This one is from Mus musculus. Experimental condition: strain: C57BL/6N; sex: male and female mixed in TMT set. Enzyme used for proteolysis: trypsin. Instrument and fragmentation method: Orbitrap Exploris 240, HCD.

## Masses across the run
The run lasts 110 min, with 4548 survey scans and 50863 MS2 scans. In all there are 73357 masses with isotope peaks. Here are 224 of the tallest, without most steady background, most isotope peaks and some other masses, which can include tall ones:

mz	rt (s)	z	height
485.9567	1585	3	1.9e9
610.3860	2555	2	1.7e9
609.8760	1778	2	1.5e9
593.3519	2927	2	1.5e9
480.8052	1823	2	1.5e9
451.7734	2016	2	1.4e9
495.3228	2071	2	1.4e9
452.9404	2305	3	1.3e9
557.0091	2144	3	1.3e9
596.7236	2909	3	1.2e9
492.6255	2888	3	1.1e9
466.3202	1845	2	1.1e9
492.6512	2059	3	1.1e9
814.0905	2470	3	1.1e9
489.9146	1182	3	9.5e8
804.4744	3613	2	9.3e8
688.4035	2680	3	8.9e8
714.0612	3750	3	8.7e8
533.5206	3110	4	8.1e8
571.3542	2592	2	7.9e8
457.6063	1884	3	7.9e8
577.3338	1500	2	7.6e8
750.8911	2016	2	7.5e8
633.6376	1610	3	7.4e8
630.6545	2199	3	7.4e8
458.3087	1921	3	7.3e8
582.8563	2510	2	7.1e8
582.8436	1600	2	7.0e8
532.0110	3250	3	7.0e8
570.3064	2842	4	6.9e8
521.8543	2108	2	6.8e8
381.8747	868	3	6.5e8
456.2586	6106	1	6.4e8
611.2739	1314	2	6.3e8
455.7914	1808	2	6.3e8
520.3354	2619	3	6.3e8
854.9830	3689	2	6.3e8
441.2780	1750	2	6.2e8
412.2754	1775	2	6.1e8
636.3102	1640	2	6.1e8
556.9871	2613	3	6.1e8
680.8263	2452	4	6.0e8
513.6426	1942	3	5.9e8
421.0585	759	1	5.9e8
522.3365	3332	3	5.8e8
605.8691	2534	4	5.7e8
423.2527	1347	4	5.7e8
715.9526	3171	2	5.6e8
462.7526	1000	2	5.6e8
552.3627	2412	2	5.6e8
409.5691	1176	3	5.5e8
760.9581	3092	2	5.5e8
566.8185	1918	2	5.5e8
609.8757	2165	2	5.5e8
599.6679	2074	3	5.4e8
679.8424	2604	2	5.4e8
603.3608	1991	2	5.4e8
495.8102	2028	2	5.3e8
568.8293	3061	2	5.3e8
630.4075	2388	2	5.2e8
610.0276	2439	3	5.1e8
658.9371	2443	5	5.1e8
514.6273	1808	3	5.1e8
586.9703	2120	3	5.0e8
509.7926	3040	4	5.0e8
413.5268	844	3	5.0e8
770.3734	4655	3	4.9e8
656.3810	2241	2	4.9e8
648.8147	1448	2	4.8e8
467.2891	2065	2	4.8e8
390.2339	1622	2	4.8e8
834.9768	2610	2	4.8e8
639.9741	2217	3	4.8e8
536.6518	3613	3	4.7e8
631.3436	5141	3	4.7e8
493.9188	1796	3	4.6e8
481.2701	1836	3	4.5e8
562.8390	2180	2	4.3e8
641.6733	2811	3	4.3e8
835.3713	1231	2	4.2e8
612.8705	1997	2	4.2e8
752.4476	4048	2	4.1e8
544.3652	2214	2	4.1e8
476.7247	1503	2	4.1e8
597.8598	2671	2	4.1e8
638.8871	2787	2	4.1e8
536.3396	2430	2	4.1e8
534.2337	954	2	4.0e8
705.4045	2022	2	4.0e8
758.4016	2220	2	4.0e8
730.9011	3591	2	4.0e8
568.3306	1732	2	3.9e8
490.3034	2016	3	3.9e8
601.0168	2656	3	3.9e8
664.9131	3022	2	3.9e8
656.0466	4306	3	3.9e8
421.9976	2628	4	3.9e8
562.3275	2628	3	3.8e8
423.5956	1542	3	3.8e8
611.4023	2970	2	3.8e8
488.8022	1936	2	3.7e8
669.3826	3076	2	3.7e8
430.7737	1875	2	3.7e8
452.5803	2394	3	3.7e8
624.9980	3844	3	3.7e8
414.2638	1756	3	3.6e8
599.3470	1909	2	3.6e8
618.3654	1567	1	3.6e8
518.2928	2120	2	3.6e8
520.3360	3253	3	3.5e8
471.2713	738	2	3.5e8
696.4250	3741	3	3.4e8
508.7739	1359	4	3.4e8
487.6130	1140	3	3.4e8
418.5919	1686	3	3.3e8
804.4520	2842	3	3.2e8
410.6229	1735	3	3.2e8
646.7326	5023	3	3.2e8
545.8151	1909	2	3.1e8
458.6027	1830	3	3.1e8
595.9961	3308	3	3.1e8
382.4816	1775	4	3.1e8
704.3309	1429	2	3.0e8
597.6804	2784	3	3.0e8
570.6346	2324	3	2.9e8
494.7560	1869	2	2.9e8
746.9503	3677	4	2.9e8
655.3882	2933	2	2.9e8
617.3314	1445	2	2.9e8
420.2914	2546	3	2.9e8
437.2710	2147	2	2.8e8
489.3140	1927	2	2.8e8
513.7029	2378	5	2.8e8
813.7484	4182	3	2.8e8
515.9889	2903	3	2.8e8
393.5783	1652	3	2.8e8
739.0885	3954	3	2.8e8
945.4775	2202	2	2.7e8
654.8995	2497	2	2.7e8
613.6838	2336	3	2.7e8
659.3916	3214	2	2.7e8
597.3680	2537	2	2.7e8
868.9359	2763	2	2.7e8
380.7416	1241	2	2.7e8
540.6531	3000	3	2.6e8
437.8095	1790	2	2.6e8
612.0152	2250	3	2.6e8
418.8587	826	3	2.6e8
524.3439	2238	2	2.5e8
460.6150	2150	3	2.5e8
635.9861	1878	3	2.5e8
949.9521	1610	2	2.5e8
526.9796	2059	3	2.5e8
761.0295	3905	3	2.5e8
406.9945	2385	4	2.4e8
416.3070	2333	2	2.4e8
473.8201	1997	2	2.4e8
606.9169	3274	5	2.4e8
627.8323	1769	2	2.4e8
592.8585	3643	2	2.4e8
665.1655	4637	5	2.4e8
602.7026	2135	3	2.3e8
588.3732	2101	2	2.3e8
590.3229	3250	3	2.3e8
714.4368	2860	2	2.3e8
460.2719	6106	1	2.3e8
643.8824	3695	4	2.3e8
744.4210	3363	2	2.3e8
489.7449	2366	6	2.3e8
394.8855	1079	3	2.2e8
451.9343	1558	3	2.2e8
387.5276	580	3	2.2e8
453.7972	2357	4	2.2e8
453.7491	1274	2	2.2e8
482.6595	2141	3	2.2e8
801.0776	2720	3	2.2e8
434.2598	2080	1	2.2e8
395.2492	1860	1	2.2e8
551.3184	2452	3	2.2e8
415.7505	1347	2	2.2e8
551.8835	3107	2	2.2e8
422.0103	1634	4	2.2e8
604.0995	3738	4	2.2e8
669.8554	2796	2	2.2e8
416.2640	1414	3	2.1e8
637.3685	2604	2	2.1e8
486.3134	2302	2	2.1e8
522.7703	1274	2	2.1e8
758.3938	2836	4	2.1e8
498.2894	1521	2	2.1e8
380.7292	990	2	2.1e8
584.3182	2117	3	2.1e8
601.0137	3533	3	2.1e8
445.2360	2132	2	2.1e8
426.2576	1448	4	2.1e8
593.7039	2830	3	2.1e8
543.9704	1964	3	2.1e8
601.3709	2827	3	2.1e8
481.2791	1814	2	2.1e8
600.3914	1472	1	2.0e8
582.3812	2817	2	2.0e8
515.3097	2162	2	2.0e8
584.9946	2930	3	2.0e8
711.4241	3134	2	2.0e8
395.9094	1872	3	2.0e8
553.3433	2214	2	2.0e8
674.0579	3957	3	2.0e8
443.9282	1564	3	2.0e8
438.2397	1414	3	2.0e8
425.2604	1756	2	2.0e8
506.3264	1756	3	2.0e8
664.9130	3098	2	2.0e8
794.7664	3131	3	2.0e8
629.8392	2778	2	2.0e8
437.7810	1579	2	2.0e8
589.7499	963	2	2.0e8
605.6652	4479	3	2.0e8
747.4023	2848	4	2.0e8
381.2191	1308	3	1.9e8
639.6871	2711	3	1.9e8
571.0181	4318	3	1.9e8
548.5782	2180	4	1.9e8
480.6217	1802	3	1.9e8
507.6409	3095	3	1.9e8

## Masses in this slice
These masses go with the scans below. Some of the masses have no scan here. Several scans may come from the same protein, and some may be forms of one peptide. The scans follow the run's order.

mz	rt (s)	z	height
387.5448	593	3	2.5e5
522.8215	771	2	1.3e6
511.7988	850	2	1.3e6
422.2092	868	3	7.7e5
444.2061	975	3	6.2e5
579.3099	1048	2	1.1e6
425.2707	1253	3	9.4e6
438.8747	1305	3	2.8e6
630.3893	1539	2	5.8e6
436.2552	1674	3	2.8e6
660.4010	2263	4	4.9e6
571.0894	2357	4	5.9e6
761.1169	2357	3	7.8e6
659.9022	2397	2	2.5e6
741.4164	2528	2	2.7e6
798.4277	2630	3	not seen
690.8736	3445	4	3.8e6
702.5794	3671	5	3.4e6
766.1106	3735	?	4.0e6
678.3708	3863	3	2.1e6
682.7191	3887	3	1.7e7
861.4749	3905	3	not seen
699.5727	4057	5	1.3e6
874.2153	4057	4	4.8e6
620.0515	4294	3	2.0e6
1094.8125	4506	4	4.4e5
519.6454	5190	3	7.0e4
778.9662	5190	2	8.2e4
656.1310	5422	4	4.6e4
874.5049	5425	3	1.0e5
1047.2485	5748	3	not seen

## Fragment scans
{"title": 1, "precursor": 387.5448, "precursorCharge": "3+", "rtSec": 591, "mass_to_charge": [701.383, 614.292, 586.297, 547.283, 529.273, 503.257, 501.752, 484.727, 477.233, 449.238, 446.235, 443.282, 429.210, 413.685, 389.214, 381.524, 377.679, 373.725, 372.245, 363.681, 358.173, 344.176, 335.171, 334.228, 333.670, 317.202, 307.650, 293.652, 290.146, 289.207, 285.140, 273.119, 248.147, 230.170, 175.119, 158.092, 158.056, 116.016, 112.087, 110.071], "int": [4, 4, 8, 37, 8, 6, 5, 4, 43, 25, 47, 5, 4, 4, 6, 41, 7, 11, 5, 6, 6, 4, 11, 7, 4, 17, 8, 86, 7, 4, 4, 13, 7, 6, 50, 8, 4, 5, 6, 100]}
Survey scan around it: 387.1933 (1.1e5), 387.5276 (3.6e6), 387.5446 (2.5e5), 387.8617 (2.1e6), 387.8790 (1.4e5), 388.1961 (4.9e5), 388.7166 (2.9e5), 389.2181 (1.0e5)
Best hit: (+229.16)-AAAEERER
Chance of being right: 90%
Peak annotations:
175.119	y1
158.092	y1-NH3
230.170	tag ion
112.087	immonium R-NH3
372.245	b2
443.282	b3
Likely interfering peptide: (+229.16)-SC(+57.02)HTGVDR [z=3] - y2 290.146, y3 389.214, y4 446.235, b2 477.233, y5 547.283, b3 614.292

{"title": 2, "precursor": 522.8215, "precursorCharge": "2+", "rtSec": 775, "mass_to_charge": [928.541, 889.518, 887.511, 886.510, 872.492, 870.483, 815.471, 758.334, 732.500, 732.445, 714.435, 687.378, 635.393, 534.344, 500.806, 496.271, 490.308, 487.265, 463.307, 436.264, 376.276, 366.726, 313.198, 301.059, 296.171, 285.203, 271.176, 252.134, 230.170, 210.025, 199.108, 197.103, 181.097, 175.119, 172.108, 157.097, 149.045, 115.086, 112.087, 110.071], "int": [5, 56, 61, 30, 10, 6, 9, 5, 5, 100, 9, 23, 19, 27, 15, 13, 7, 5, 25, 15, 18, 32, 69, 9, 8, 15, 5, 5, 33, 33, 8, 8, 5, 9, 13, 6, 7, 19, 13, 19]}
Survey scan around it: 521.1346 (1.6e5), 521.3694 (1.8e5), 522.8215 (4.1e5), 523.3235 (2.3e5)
Best hit: VGRPTASK(+229.16)
Chance of being right: 99%
Peak annotations:
732.445	y5
313.198	b3
230.170	tag ion
366.726	y5 2+
534.344	y3
463.307	y2
635.393	y4
376.276	y1
285.203	a3
436.264	y6-NH3 2+
112.087	immonium R-NH3
714.435	y5-H2O
199.108	PT internal
296.171	b3-NH3
157.097	b2
928.541	y7-NH3
181.097	PT-H2O internal

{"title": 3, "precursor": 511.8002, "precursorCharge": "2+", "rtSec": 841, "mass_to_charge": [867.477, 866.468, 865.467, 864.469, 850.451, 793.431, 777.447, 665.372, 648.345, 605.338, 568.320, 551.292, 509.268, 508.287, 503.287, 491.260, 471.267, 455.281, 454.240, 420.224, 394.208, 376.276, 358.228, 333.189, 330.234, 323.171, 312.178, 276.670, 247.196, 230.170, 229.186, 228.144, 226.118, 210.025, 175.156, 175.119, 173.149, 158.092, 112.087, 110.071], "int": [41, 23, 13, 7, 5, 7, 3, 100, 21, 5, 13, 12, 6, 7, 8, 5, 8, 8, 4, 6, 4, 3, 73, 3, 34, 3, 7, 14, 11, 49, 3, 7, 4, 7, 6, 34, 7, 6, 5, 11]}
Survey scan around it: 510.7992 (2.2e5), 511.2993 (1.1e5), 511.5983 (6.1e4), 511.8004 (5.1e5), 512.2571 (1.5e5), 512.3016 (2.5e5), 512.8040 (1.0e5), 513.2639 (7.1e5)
Best hit: (+229.16)-QPPPQAR
Chance of being right: 99%
Peak annotations:
665.372	y6
358.228	b1
230.170	tag ion
175.119	y1
330.234	a1
648.345	y6-NH3
568.320	y5
551.292	y5-NH3
455.281	b2
471.267	y4
503.287	precursor-NH3 2+
228.144	y2-H2O
158.092	y1-NH3
420.224	PPPQ internal
112.087	immonium R-NH3
491.260	PPPQA internal
454.240	y4-NH3
394.208	PPQA internal
226.118	PQ internal
323.171	PPQ internal
333.189	y6 2+
777.447	b5

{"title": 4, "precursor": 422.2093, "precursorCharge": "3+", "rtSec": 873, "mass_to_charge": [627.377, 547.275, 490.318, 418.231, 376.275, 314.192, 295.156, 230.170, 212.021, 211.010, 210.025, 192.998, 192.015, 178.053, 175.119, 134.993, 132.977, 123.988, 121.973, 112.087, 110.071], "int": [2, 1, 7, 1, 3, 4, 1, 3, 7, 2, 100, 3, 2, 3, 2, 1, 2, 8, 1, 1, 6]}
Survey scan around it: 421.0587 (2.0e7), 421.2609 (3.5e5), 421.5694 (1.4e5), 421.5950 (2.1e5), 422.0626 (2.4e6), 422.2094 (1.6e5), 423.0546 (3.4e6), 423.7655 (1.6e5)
Best hit: (+229.16)-MGEEERER
Chance of being right: 90%
Peak annotations:
230.170	tag ion
175.119	y1
295.156	y4 2+
547.275	b3
418.231	b2
112.087	immonium R-NH3

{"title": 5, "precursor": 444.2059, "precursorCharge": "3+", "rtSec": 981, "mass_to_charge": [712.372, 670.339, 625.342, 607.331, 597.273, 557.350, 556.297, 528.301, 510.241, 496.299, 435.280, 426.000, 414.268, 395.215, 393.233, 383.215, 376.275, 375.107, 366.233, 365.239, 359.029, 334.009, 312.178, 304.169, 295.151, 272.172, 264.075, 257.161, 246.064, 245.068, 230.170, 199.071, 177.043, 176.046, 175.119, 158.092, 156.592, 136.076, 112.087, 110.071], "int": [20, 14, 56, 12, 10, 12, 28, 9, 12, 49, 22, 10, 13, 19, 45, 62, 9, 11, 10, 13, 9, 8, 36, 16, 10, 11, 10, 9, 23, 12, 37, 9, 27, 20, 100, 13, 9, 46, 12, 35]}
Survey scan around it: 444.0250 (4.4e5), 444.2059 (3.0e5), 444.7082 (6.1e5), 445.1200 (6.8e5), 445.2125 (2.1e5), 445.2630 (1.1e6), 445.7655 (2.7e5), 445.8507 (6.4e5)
Best hit: (+229.16)-YYNSDM(+15.99)HR
Chance of being right: 99%
Peak annotations:
175.119	y1
136.076	immonium Y
393.233	b1
230.170	tag ion
312.178	y2
110.071	immonium H
556.297	b2
395.215	y3-CH4SO
670.339	b3
365.239	a1
158.092	y1-NH3
510.241	y4-CH4SO
112.087	immonium R-NH3
295.151	y2-NH3
597.273	y5-CH4SO
528.301	a2
156.592	y2 2+

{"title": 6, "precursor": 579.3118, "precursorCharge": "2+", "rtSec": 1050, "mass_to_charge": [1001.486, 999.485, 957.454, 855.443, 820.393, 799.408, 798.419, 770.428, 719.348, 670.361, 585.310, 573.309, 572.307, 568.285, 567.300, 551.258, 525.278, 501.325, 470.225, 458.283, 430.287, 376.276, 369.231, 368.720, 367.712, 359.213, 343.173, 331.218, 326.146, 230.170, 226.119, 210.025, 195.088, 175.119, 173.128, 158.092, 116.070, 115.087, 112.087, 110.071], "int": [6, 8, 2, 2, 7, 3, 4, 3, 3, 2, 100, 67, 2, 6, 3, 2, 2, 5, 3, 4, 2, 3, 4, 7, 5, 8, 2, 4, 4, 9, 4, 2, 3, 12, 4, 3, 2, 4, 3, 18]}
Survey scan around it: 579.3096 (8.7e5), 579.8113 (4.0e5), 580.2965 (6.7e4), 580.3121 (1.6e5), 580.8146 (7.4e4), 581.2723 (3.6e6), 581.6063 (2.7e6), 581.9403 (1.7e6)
Best hit: (+229.16)-EVDPQGQR
Chance of being right: 99%
Peak annotations:
585.310	y5
573.309	b3
175.119	y1
230.170	tag ion
359.213	b1
568.285	y5-NH3
226.119	PQ internal
458.283	b2
798.419	b5
331.218	a1
799.408	y7
112.087	immonium R-NH3
158.092	y1-NH3
770.428	a5
430.287	a2
855.443	b6
343.173	y3-NH3
670.361	b4

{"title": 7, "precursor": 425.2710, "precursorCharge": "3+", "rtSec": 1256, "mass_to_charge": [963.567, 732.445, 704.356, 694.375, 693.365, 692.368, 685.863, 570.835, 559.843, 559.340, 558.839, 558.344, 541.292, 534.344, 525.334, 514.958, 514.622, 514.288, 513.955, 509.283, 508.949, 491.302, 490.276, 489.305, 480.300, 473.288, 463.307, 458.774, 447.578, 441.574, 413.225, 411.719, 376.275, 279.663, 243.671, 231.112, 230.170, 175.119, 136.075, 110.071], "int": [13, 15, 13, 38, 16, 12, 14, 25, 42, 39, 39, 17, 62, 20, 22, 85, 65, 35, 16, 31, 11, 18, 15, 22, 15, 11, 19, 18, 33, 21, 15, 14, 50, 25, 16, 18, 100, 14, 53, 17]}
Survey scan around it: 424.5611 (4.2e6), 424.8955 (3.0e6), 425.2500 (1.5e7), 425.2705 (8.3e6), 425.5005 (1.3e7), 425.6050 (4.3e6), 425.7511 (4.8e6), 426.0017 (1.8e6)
Relative to scan 2, this peptide measures about 229.16 Da heavier. The peaks in common include that scan's y1, y2, y3 and y5.
Best hit: (+229.16)-VGRPTASK(+229.16)
Chance of being right: 90%
Peak annotations:
230.170	tag ion
376.275	y1
525.334	b3-NH3
534.344	y3
463.307	y2
732.445	y5
473.288	y7 2+

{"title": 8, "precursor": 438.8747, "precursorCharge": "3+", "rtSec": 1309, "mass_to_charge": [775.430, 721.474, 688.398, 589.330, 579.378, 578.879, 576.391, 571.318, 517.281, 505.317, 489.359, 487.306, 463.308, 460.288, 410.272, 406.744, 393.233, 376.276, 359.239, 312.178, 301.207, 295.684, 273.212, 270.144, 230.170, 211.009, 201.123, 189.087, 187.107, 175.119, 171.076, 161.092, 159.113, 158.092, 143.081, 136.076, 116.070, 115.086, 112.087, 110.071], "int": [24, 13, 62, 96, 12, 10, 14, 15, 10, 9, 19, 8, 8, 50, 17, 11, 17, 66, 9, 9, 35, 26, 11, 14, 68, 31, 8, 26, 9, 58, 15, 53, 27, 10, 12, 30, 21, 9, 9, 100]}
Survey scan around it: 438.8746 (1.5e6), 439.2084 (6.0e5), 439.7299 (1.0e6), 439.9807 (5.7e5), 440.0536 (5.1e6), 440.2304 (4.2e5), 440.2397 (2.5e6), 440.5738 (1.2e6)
Against scan 5, this peptide measures about 15.99 Da lighter. The peaks in common include scan 5's b1, y1 and y2.
Best hit: (+229.16)-YYNSDMHR
Chance of being right: 90%
Peak annotations:
110.071	immonium H
230.170	tag ion
175.119	y1
136.076	immonium Y
393.233	b1
158.092	y1-NH3
112.087	immonium R-NH3
312.178	y2

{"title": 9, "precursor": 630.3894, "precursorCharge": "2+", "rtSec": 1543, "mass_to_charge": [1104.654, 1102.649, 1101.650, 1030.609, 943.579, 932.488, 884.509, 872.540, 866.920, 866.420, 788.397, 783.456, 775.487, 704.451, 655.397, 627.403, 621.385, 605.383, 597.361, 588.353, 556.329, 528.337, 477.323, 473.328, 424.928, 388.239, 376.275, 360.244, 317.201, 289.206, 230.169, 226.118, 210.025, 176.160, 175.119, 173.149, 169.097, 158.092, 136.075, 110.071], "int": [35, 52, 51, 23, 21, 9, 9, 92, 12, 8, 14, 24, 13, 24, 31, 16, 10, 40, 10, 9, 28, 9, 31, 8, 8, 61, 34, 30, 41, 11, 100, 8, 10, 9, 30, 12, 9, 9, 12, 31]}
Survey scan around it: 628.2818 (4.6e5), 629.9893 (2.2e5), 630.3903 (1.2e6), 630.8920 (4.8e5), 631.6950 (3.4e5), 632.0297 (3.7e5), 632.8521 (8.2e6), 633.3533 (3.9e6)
Best hit: (+229.16)-GTIGPAGTK(+229.16)
Chance of being right: 90%
Peak annotations:
230.169	tag ion
872.540	y7
388.239	b2
605.383	y4
376.275	y1
655.397	b5
477.323	y2
360.244	a2
783.456	b7
627.403	a5
621.385	precursor-H2O 2+
884.509	b8
588.353	y4-NH3
226.118	GPA internal
473.328	a3

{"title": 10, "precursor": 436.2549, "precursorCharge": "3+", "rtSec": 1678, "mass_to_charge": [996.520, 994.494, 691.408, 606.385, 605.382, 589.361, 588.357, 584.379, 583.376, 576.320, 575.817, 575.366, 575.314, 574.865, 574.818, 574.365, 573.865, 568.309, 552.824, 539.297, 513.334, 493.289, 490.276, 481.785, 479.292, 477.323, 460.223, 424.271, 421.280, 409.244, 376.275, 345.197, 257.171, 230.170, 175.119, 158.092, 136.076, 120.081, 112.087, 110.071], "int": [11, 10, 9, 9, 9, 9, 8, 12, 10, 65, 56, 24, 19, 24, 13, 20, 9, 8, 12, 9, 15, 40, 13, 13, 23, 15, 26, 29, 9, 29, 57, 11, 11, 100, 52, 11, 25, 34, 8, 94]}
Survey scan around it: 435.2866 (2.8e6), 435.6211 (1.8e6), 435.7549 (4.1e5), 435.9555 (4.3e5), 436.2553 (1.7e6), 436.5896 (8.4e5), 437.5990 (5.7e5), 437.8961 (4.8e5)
Best hit: (+229.16)-DDK(+229.16)PAFR
Chance of being right: 99%
Peak annotations:
230.170	tag ion
175.119	y1
493.289	b5 2+
120.081	immonium F
409.244	b3 2+
424.271	y5 2+
460.223	b2
490.276	y4
481.785	y6 2+
158.092	y1-NH3
345.197	b1
112.087	immonium R-NH3

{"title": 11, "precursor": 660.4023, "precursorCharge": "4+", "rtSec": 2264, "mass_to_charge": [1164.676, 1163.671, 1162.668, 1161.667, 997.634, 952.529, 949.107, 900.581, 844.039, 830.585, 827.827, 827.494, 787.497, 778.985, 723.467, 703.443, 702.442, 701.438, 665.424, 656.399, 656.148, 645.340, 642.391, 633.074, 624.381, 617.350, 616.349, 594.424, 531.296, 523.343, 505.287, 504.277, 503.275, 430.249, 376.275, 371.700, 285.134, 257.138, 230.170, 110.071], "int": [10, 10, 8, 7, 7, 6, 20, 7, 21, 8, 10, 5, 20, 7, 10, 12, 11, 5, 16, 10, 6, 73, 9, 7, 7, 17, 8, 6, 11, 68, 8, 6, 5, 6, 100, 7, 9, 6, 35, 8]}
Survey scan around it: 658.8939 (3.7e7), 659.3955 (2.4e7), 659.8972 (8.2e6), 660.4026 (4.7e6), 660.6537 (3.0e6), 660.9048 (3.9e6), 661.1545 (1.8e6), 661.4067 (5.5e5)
Best hit: (+229.16)-EATNPPIIQEEK(+229.16)PK(+229.16)K(+229.16)
Chance of being right: 99%
Peak annotations:
376.275	y1
645.340	b4
230.170	tag ion
844.039	y8 2+
787.497	y7 2+
949.107	y10 2+
665.424	y11 3+
703.443	y12 3+
531.296	b3
723.467	y6 2+
656.399	precursor-NH3 4+ M+1
830.585	y3
616.349	EEK(+229.16) internal
900.581	y9 2+
633.074	y10 3+
997.634	y11 2+
778.985	y7-NH3 2+
430.249	b2
952.529	b7
656.148	precursor-NH3 4+
594.424	y4 2+

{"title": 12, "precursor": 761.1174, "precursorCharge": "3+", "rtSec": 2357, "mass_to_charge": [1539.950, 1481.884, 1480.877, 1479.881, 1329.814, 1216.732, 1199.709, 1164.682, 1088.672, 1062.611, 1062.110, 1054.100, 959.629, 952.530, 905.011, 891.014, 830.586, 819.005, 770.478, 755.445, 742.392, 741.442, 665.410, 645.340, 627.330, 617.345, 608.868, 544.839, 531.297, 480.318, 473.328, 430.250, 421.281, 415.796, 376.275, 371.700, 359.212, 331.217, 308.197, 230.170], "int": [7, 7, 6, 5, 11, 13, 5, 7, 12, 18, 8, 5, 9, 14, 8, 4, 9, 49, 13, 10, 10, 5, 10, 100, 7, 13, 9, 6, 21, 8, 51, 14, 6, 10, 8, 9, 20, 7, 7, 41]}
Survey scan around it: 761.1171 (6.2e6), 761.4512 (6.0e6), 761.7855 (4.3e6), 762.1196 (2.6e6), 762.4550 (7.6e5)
Relative to scan 11, this peptide measures about 357.25 Da lighter. Shared peaks include that scan's b2, b3, b4, b7 and y1. Shifted by that mass, divided by the ion's charge: that scan's y3 to 473.328 (y2 here), y4 2+ to 415.796 (y3 2+ here), y6 2+ to 544.839 (y5 2+ here), y7 2+ to 608.868 (y6 2+ here), y8 2+ to 665.410 (y7 2+ here).
Best hit: (+229.16)-EATNPPIIQEEK(+229.16)PK(+229.16)
Chance of being right: 99%
Peak annotations:
645.340	b4
473.328	y2
819.005	y10 2+
230.170	tag ion
531.297	b3
359.212	b1
952.530	b7
430.250	b2
770.478	y9 2+
1216.732	y6
617.345	a4
1088.672	y5
1329.814	y7
665.410	y7 2+
415.796	y3 2+
742.392	b5
755.445	precursor-NH3 3+
959.629	y4
608.868	y6 2+
830.586	y3
905.011	b12 2+
480.318	y4 2+
376.275	y1
331.217	a1
308.197	PPI internal
1539.950	y9
627.330	b4-H2O
544.839	y5 2+
421.281	PPII internal
1199.709	y6-NH3

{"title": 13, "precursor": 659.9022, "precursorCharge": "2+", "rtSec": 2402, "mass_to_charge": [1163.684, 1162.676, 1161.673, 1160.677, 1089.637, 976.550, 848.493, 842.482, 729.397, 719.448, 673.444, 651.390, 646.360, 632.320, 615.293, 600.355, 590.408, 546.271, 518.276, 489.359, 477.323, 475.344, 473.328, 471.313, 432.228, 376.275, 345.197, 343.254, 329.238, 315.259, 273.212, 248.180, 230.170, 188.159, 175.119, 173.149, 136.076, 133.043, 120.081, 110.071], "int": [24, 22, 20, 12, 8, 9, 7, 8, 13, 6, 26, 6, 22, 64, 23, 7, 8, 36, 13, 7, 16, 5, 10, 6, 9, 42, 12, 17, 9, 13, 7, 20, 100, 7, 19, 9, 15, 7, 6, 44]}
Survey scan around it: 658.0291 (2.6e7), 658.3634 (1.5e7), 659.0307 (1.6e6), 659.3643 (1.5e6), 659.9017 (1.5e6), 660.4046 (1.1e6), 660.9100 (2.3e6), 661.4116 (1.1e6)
Best hit: (+229.16)-LQEEITK(+229.16)
Chance of being right: 95%
Peak annotations:
230.170	tag ion
376.275	y1
343.254	b1
477.323	y2
315.259	a1
729.397	b4
976.550	y6
590.408	y3
842.482	b5
600.355	b3
848.493	y5
471.313	b2
719.448	y4
651.390	precursor-NH3 2+

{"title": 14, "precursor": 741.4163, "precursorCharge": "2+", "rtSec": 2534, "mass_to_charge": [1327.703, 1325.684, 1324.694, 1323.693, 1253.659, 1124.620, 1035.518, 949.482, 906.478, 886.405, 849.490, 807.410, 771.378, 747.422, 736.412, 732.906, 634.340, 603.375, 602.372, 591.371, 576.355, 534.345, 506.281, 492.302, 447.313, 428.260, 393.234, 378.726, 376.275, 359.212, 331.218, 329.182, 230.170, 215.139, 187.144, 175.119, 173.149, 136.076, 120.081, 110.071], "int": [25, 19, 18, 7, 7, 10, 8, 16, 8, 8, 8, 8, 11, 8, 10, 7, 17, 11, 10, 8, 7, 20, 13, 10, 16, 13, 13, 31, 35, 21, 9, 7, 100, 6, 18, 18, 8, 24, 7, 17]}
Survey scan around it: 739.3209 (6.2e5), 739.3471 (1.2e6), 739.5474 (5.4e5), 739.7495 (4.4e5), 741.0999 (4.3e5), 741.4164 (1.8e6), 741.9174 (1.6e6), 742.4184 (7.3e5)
Best hit: (+229.16)-EFTEAVEAK(+229.16)
Chance of being right: 99%
Peak annotations:
230.170	tag ion
376.275	y1
359.212	b1
447.313	y2
506.281	b2
331.218	a1
906.478	b6
1035.518	b7
807.410	b5
120.081	immonium F
576.355	y3
732.906	precursor-NH3 2+

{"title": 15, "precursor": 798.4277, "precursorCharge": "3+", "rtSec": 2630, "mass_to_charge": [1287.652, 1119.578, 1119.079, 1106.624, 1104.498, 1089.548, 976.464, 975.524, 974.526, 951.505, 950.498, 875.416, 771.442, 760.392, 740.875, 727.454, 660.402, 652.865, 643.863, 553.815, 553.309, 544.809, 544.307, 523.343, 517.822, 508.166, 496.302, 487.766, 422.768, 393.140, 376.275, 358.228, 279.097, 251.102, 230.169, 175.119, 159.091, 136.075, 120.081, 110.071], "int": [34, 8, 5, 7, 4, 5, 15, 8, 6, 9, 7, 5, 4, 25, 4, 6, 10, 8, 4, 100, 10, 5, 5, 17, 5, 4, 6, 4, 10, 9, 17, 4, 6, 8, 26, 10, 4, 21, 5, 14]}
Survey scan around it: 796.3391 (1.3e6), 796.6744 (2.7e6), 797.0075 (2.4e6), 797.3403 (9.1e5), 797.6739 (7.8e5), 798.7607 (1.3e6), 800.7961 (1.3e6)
Best hit: (+229.16)-QK(+229.16)EFDPTITDGSLSGPSR
Chance of being right: 99%
Peak annotations:
553.815	b5 2+
1287.652	y13
230.169	tag ion
760.392	y8
976.464	y10
422.768	b3 2+
175.119	y1
652.865	b7 2+
1106.624	b5
496.302	b4 2+
875.416	y9
544.809	b5-H2O 2+
1089.548	y11
120.081	immonium F
643.863	b7-H2O 2+
358.228	b1

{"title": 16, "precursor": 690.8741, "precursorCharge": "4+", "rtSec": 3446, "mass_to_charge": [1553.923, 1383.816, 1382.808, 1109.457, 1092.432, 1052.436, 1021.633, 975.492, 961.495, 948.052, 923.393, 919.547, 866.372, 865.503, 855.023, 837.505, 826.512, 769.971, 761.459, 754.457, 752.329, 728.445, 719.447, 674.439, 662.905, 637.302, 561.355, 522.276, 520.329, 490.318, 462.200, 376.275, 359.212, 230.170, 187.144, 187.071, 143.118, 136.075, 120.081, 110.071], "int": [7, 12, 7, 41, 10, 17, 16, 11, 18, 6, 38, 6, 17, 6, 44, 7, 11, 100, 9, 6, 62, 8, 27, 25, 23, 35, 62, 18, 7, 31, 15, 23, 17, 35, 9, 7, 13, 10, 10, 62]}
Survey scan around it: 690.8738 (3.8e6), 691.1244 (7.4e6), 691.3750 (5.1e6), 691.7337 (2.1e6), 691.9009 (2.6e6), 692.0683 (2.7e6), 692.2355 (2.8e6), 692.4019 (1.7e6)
Best hit: (+229.16)-EYDDNGEGITIFRPLHLANK(+229.16)
Chance of being right: 99%
Peak annotations:
769.971	y11 2+
110.071	immonium H
752.329	b4
561.355	y3
855.023	y13 2+
1109.457	b8
923.393	b6
230.170	tag ion
637.302	b3
490.318	y2
719.447	y10 2+
674.439	y4
376.275	y1
662.905	y9 2+
522.276	b2
866.372	b5
1052.436	b7
359.212	b1
1021.633	y7
975.492	b15 2+
826.512	y12 2+
1092.432	b8-NH3
136.075	immonium Y
120.081	immonium F
761.459	y11-NH3 2+
187.071	GE internal
948.052	y15 2+
919.547	y14 2+

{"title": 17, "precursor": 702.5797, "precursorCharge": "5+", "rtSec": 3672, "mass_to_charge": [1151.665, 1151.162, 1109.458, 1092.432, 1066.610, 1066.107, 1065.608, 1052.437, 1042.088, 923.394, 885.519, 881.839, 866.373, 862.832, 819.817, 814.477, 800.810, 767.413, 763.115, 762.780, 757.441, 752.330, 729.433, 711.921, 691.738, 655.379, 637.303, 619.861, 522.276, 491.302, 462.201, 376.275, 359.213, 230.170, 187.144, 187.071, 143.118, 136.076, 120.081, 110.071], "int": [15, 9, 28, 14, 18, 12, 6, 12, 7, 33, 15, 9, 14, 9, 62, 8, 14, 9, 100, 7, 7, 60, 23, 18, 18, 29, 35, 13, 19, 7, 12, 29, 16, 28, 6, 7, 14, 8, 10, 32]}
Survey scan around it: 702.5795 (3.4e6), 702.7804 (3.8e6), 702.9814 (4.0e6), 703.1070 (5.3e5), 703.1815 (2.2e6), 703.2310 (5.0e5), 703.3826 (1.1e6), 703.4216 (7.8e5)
Against scan 16, this peptide measures about 748.39 Da heavier. The peaks in common include that scan's b2, b3, b4, b5, b6, b7, b8 and y1.
Best hit: (+229.16)-EYDDNGEGITIFRPLHLANK(+229.16)FEDK(+229.16)
Chance of being right: 99%
Peak annotations:
763.115	y15 3+
819.817	y17 3+
752.330	b4
637.303	b3
923.394	b6
110.071	immonium H
655.379	y7 2+
376.275	y1
1109.458	b8
230.170	tag ion
729.433	y14 3+
522.276	b2
711.921	y8 2+
691.738	y13 3+
359.213	b1
885.519	y11 2+
866.373	b5
800.810	y16 3+
1092.432	b8-NH3
619.861	y6 2+
1052.437	b7
120.081	immonium F
767.413	y4
881.839	y19 3+
862.832	y18 3+
136.076	immonium Y
491.302	y2
187.071	GE internal

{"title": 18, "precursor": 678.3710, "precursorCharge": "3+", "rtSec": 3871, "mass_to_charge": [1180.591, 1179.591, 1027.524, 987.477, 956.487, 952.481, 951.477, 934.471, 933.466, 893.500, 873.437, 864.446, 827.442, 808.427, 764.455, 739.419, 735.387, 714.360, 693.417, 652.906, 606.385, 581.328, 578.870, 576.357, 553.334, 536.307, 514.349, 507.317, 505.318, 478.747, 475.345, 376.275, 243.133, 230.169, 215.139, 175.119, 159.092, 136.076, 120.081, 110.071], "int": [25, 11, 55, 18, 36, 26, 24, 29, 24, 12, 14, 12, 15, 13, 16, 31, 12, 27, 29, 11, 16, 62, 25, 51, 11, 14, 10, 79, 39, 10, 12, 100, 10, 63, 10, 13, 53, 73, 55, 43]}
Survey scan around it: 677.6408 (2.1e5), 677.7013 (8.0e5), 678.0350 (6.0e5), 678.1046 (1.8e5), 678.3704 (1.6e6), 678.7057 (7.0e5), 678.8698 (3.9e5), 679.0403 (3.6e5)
Best hit: TIRPMDIEAIEASVMK(+229.16)
Chance of being right: 99%
Peak annotations:
376.275	y1
507.317	y2
230.169	tag ion
581.328	b5-H2O
1027.524	b9
956.487	b8
693.417	y4
714.360	b6
606.385	y3
764.455	y5
827.442	b7
893.500	y6
478.747	b8 2+
215.139	b2

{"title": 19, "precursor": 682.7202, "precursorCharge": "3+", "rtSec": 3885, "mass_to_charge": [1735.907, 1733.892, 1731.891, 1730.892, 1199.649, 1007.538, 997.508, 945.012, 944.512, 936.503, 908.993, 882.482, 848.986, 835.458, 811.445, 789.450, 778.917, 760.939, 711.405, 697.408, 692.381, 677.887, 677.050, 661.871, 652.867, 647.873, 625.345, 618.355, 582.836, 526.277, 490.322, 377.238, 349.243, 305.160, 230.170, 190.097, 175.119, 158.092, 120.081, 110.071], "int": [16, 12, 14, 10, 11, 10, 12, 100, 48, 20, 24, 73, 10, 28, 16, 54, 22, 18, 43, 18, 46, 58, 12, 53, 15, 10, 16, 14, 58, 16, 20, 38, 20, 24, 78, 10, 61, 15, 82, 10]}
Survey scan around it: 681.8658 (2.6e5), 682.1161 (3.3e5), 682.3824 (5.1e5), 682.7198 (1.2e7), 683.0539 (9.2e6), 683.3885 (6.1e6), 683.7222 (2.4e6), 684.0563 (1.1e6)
Best hit: (+229.16)-FISDK(+229.16)DASVVGFFR
Chance of being right: 99%
Peak annotations:
120.081	immonium F
230.170	tag ion
882.482	y8
175.119	y1
677.887	y10 2+
582.836	b6 2+
789.450	b11 2+
661.871	b8 2+
692.381	b4
711.405	b9 2+
377.238	b1
835.458	y13 2+
305.160	y2-NH3
778.917	y12 2+
490.322	b2
349.243	a1
760.939	b10 2+
526.277	y4
811.445	y7
625.345	y5
652.867	b8-H2O 2+
158.092	y1-NH3
618.355	b7 2+
997.508	y9
677.050	precursor-NH3 3+

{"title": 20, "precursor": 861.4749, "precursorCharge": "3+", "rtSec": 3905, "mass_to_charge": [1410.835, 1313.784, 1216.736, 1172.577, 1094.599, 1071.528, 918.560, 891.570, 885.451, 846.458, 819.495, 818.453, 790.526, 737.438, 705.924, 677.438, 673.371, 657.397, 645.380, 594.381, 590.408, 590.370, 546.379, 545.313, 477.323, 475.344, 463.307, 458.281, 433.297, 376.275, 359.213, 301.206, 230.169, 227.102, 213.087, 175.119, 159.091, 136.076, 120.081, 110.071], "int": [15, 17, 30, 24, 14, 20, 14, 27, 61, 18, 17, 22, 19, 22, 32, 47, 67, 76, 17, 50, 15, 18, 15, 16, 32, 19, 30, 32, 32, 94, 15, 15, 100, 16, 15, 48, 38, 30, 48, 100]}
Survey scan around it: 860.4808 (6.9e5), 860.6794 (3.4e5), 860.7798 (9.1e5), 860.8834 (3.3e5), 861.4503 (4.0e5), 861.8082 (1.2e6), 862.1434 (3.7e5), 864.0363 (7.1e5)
Best hit: (+229.16)-EVSQPDWTPPPEVTLSLTK(+229.16)
Chance of being right: 99%
Peak annotations:
230.169	tag ion
376.275	y1
657.397	y10 2+
673.371	b4
885.451	b6
677.438	y4
159.091	immonium W
477.323	y2
705.924	y11 2+
458.281	b2
1216.736	y9
891.570	y6
1172.577	b8
1071.528	b7
790.526	y5
645.380	a4
1313.784	y10
227.102	PE internal
545.313	b3
1410.835	y11
590.408	y3
359.213	b1
213.087	PD internal

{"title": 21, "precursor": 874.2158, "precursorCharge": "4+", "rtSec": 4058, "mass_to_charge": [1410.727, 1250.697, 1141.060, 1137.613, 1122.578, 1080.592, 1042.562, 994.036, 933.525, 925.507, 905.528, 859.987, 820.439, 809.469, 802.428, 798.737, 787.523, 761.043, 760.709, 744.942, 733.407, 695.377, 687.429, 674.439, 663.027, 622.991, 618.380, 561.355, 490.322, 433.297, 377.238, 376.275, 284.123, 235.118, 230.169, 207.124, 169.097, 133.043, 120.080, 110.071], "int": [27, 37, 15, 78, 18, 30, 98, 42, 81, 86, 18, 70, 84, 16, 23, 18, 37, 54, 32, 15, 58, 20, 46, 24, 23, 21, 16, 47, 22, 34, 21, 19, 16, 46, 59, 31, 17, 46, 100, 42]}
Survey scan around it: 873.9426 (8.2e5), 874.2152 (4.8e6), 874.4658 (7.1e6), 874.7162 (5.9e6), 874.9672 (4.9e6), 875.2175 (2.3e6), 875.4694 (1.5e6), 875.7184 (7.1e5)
Best hit: (+229.16)-FIQDSIFGLC(+57.02)PHMTEDNK(+229.16)DLIQGK(+229.16)
Chance of being right: 99%
Peak annotations:
120.080	immonium F
1042.562	y14 2+
925.507	y12 2+
820.439	b5
933.525	b6
1137.613	b8
859.987	y11 2+
230.169	tag ion
733.407	b4
561.355	y3
235.118	PH internal
687.429	y8 2+
133.043	immonium C(cam)
994.036	y13 2+
110.071	immonium H
1250.697	b9
787.523	y5
433.297	y2
207.124	PH-CO internal
1080.592	b7
1410.727	b10
674.439	y4
663.027	y13 3+
802.428	b5-H2O
490.322	b2
377.238	b1
695.377	y14 3+
376.275	y1
905.528	a6
1122.578	y15 2+
618.380	b3
809.469	y10 2+
744.942	y9 2+

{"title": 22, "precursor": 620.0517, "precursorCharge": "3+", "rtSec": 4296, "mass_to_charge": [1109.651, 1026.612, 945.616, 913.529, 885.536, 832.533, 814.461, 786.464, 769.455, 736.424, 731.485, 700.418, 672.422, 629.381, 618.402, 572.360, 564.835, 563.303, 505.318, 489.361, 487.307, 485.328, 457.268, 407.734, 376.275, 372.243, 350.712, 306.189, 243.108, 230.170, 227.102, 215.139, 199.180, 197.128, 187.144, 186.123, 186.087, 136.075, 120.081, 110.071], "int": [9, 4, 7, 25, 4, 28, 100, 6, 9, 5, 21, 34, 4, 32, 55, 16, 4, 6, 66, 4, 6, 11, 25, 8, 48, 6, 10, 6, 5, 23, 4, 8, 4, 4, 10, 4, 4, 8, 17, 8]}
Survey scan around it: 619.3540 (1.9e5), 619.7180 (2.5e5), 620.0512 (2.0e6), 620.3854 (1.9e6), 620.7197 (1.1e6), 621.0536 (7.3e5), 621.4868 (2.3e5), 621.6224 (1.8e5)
Best hit: (+229.16)-AALSGANVLTLIEK(+229.16)
Chance of being right: 99%
Peak annotations:
814.461	b7
505.318	y2
618.402	y3
376.275	y1
700.418	b6
629.381	b5
832.533	y5
457.268	TLIE internal
913.529	b8
230.170	tag ion
731.485	y4
572.360	b4
485.328	b3
187.144	LT-CO internal
1109.651	b10-H2O
215.139	LT internal
945.616	y6
487.307	y2-H2O
786.464	a7
372.243	b2
243.108	GAN internal
672.422	a6
885.536	a8
197.128	LT-H2O internal
186.087	AN internal
1026.612	b9

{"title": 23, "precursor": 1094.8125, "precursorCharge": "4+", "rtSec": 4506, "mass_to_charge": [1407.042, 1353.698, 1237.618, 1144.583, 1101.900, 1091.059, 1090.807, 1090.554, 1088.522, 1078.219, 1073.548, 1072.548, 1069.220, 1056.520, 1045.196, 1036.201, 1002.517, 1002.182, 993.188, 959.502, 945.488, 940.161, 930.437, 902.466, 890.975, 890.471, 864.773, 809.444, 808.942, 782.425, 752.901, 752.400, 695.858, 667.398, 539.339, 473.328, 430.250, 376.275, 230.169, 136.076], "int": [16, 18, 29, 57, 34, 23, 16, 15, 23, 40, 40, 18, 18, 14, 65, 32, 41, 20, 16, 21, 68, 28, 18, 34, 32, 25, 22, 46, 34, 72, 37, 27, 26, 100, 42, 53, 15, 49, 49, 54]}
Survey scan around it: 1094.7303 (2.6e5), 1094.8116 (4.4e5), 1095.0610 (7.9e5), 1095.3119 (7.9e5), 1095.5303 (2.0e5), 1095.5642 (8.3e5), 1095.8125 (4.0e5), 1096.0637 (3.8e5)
Best hit: (+229.16)-EAINQGMDEELERDEK(+229.16)VFLLGEEVAQYDGAYK(+229.16)
Chance of being right: 90%
Peak annotations:
667.398	y4
782.425	y5
945.488	y6
1045.196	b23 3+
1144.583	y8
136.076	immonium Y
230.169	tag ion
376.275	y1
539.339	y2
1002.517	b22 3+ M+1
1078.219	b24 3+
1073.548	y7
902.466	b19 3+
1101.900	b25 3+
940.161	b20 3+
1088.522	b8
1091.059	precursor-NH3 4+ M+2
864.773	b18 3+
1002.182	b22 3+
930.437	b14 2+
1090.807	precursor-NH3 4+ M+1
1090.554	precursor-NH3 4+
430.250	b2
1056.520	y7-NH3

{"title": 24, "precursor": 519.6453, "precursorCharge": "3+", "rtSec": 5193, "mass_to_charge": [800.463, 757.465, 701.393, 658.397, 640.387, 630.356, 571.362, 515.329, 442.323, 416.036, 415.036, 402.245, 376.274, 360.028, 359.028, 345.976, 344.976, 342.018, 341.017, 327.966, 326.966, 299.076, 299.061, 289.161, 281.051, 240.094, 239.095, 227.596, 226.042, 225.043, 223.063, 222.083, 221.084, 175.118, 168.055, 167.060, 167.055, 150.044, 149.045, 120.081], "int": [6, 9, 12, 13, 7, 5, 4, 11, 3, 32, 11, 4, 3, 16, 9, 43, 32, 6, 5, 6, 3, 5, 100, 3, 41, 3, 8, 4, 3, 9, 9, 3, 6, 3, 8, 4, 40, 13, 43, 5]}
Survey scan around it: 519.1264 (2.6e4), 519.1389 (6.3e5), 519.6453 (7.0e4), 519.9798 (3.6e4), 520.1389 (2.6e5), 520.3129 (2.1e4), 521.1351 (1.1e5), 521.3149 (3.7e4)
Best hit: (+229.16)-VLESVVADLLNR
Chance of being right: 90%
Peak annotations:
658.397	b4
701.393	y6
515.329	y4
757.465	b5
640.387	b4-H2O
800.463	y7
630.356	y5
402.245	y3
571.362	b3
175.118	y1
289.161	y2
442.323	b2

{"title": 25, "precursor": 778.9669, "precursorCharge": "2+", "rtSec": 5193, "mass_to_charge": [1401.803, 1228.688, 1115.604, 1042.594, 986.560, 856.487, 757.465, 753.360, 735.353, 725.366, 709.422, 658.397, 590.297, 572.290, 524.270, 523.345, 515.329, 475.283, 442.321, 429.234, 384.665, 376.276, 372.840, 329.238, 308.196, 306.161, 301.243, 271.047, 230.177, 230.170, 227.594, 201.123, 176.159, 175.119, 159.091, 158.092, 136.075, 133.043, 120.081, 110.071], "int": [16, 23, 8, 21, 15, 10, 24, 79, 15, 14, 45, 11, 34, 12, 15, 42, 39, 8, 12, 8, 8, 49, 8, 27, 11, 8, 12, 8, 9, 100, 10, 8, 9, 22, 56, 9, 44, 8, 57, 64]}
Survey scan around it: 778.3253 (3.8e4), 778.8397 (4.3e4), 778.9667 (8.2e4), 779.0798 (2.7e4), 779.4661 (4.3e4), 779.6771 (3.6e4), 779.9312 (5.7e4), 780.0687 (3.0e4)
The same neutral mass as scan 24, at another charge and at about the same time. The peaks in common include that scan's b2, b4, b5, y1 and y4.
Best hit: (+229.16)-VLESVVADLLNR
Chance of being right: 99%
Peak annotations:
230.170	tag ion
515.329	y4
329.238	b1
757.465	b5
1228.688	y11
175.119	y1
1042.594	b8
986.560	y9
301.243	a1
442.321	b2
658.397	b4
158.092	y1-NH3
1115.604	y10
429.234	LESV internal

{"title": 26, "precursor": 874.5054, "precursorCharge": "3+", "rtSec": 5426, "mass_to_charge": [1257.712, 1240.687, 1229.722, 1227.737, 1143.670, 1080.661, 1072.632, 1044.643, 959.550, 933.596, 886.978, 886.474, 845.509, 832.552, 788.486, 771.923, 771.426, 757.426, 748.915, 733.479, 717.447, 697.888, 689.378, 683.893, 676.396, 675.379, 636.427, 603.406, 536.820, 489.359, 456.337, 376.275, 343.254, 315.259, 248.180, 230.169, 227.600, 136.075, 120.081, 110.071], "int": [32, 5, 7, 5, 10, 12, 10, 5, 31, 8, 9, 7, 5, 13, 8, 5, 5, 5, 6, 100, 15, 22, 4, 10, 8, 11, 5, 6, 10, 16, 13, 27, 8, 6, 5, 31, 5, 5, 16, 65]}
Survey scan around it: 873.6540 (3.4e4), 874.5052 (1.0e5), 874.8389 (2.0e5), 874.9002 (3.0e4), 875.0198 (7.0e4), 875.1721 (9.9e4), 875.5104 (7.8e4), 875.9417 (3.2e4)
Best hit: (+229.16)-LLFNAGNIANHFFTVPFLK(+229.16)
Chance of being right: 99%
Peak annotations:
733.479	y4
110.071	immonium H
1257.712	b10
959.550	b7
230.169	tag ion
376.275	y1
697.888	b11 2+
489.359	y2
120.081	immonium F
717.447	b4
456.337	b2
832.552	y5
1080.661	y7
1143.670	b9
1072.632	b8
886.978	b14-H2O 2+ M+1
343.254	b1
788.486	b5
933.596	y6
1229.722	a10
886.474	b14-H2O 2+
315.259	a1
603.406	b3
845.509	b6
771.923	b12 2+ M+1
636.427	y3
1227.737	y8
1240.687	b10-NH3
771.426	b12 2+
1044.643	a8
689.378	b11-NH3 2+

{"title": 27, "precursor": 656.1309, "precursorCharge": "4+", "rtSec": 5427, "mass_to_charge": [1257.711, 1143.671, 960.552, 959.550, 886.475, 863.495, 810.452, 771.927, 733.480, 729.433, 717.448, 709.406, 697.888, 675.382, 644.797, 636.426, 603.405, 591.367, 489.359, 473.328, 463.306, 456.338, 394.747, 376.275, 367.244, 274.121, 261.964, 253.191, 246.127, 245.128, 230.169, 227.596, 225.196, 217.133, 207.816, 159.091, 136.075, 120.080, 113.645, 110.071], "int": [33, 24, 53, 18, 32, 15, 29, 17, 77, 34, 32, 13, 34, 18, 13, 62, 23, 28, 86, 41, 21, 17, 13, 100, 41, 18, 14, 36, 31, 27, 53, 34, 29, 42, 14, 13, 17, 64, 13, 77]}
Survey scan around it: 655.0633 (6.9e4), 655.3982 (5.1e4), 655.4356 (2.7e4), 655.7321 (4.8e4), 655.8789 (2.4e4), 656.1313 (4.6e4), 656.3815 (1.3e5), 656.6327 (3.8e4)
Same neutral mass as scan 26, at another charge and at about the same time. The peaks in common include that scan's b7, b9, b10, b11 2+, y1, y2, y3 and y4.
Best hit: (+229.16)-LLFNAGNIANHFFTVPFLK(+229.16)
Chance of being right: 99%
Peak annotations:
376.275	y1
489.359	y2
110.071	immonium H
733.480	y4
120.080	immonium F
636.426	y3
230.169	tag ion
217.133	PF-CO internal
367.244	y4 2+
697.888	b11 2+
1257.711	b10
886.475	b14-H2O 2+
717.448	b4
245.128	PF internal
1143.671	b9
603.405	b3
959.550	b7
456.338	b2

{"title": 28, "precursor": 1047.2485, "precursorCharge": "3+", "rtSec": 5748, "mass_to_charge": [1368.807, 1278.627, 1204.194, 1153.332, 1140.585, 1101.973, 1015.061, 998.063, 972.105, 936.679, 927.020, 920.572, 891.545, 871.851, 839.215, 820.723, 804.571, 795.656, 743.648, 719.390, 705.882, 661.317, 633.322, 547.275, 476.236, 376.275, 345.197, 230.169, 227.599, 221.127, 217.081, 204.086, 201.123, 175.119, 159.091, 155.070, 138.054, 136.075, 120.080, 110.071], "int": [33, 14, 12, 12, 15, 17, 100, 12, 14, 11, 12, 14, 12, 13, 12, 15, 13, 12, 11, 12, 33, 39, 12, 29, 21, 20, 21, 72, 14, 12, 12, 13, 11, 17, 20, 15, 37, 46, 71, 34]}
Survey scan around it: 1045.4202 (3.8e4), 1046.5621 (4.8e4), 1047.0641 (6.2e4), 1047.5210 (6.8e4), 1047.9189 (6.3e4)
Best hit: not identified

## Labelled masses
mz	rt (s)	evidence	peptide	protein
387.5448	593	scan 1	(+229.16)-AAAEERER	Cald1
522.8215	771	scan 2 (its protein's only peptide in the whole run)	VGRPTASK(+229.16)	Nucks1 (rests on one peptide)
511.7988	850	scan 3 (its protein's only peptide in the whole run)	(+229.16)-QPPPQAR	Marveld1 (rests on one peptide)
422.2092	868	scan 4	(+229.16)-MGEEERER	Cald1
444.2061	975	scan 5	(+229.16)-YYNSDM(+15.99)HR	Srm
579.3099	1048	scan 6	(+229.16)-EVDPQGQR	Dnm1
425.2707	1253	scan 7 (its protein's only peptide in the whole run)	(+229.16)-VGRPTASK(+229.16)	Nucks1 (rests on one peptide)
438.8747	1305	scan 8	(+229.16)-YYNSDMHR	Srm
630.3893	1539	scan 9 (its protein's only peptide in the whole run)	(+229.16)-GTIGPAGTK(+229.16)	Otol1 (rests on one peptide)
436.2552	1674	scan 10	(+229.16)-DDK(+229.16)PAFR	Cald1
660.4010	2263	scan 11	(+229.16)-EATNPPIIQEEK(+229.16)PK(+229.16)K(+229.16)	Pdia3
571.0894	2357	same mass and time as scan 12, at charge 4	(+229.16)-EATNPPIIQEEK(+229.16)PK(+229.16)	Pdia3
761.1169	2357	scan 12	(+229.16)-EATNPPIIQEEK(+229.16)PK(+229.16)	Pdia3
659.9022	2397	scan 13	(+229.16)-LQEEITK(+229.16)	Usp14 (or a close relative)
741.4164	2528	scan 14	(+229.16)-EFTEAVEAK(+229.16)	Phb1
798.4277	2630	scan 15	(+229.16)-QK(+229.16)EFDPTITDGSLSGPSR	Cald1
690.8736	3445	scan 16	(+229.16)-EYDDNGEGITIFRPLHLANK(+229.16)	Pdia3
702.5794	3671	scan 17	(+229.16)-EYDDNGEGITIFRPLHLANK(+229.16)FEDK(+229.16)	Pdia3
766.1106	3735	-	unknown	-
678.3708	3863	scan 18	TIRPMDIEAIEASVMK(+229.16)	Pdhb
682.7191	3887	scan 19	(+229.16)-FISDK(+229.16)DASVVGFFR	Pdia3
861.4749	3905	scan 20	(+229.16)-EVSQPDWTPPPEVTLSLTK(+229.16)	Pdia4
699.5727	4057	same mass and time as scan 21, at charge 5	(+229.16)-FIQDSIFGLC(+57.02)PHMTEDNK(+229.16)DLIQGK(+229.16)	Pdia3
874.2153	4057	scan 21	(+229.16)-FIQDSIFGLC(+57.02)PHMTEDNK(+229.16)DLIQGK(+229.16)	Pdia3
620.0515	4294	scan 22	(+229.16)-AALSGANVLTLIEK(+229.16)	Lrp1
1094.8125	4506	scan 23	(+229.16)-EAINQGMDEELERDEK(+229.16)VFLLGEEVAQYDGAYK(+229.16)	Pdhb
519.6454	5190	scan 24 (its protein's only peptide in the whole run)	(+229.16)-VLESVVADLLNR	Vps13c (rests on one peptide)
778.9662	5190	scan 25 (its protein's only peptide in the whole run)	(+229.16)-VLESVVADLLNR	Vps13c (rests on one peptide)
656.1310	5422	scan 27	(+229.16)-LLFNAGNIANHFFTVPFLK(+229.16)	Uap1
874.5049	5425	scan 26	(+229.16)-LLFNAGNIANHFFTVPFLK(+229.16)	Uap1
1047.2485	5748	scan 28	unknown	-

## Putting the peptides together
- Scans 1, 4, 10 and 15: 4 peptides of Caldesmon 1 (Cald1, E9QA15). These scans cover residues 118-135, 255-262, 301-308 and 430-436 of its 768 residues.
- Scans 11, 12, 16, 17, 19 and 21: 6 peptides of Protein disulfide-isomerase A3 (Pdia3, P27773). These scans cover residues 148-161, 195-218, 235-258 and 483-497 of its 505 residues.
- Scans 18 and 23: 2 peptides of Pyruvate dehydrogenase E1 component subunit beta, mitochondrial (Pdhb, Q9D051). These scans cover residues 37-68 and 270-285 of its 359 residues.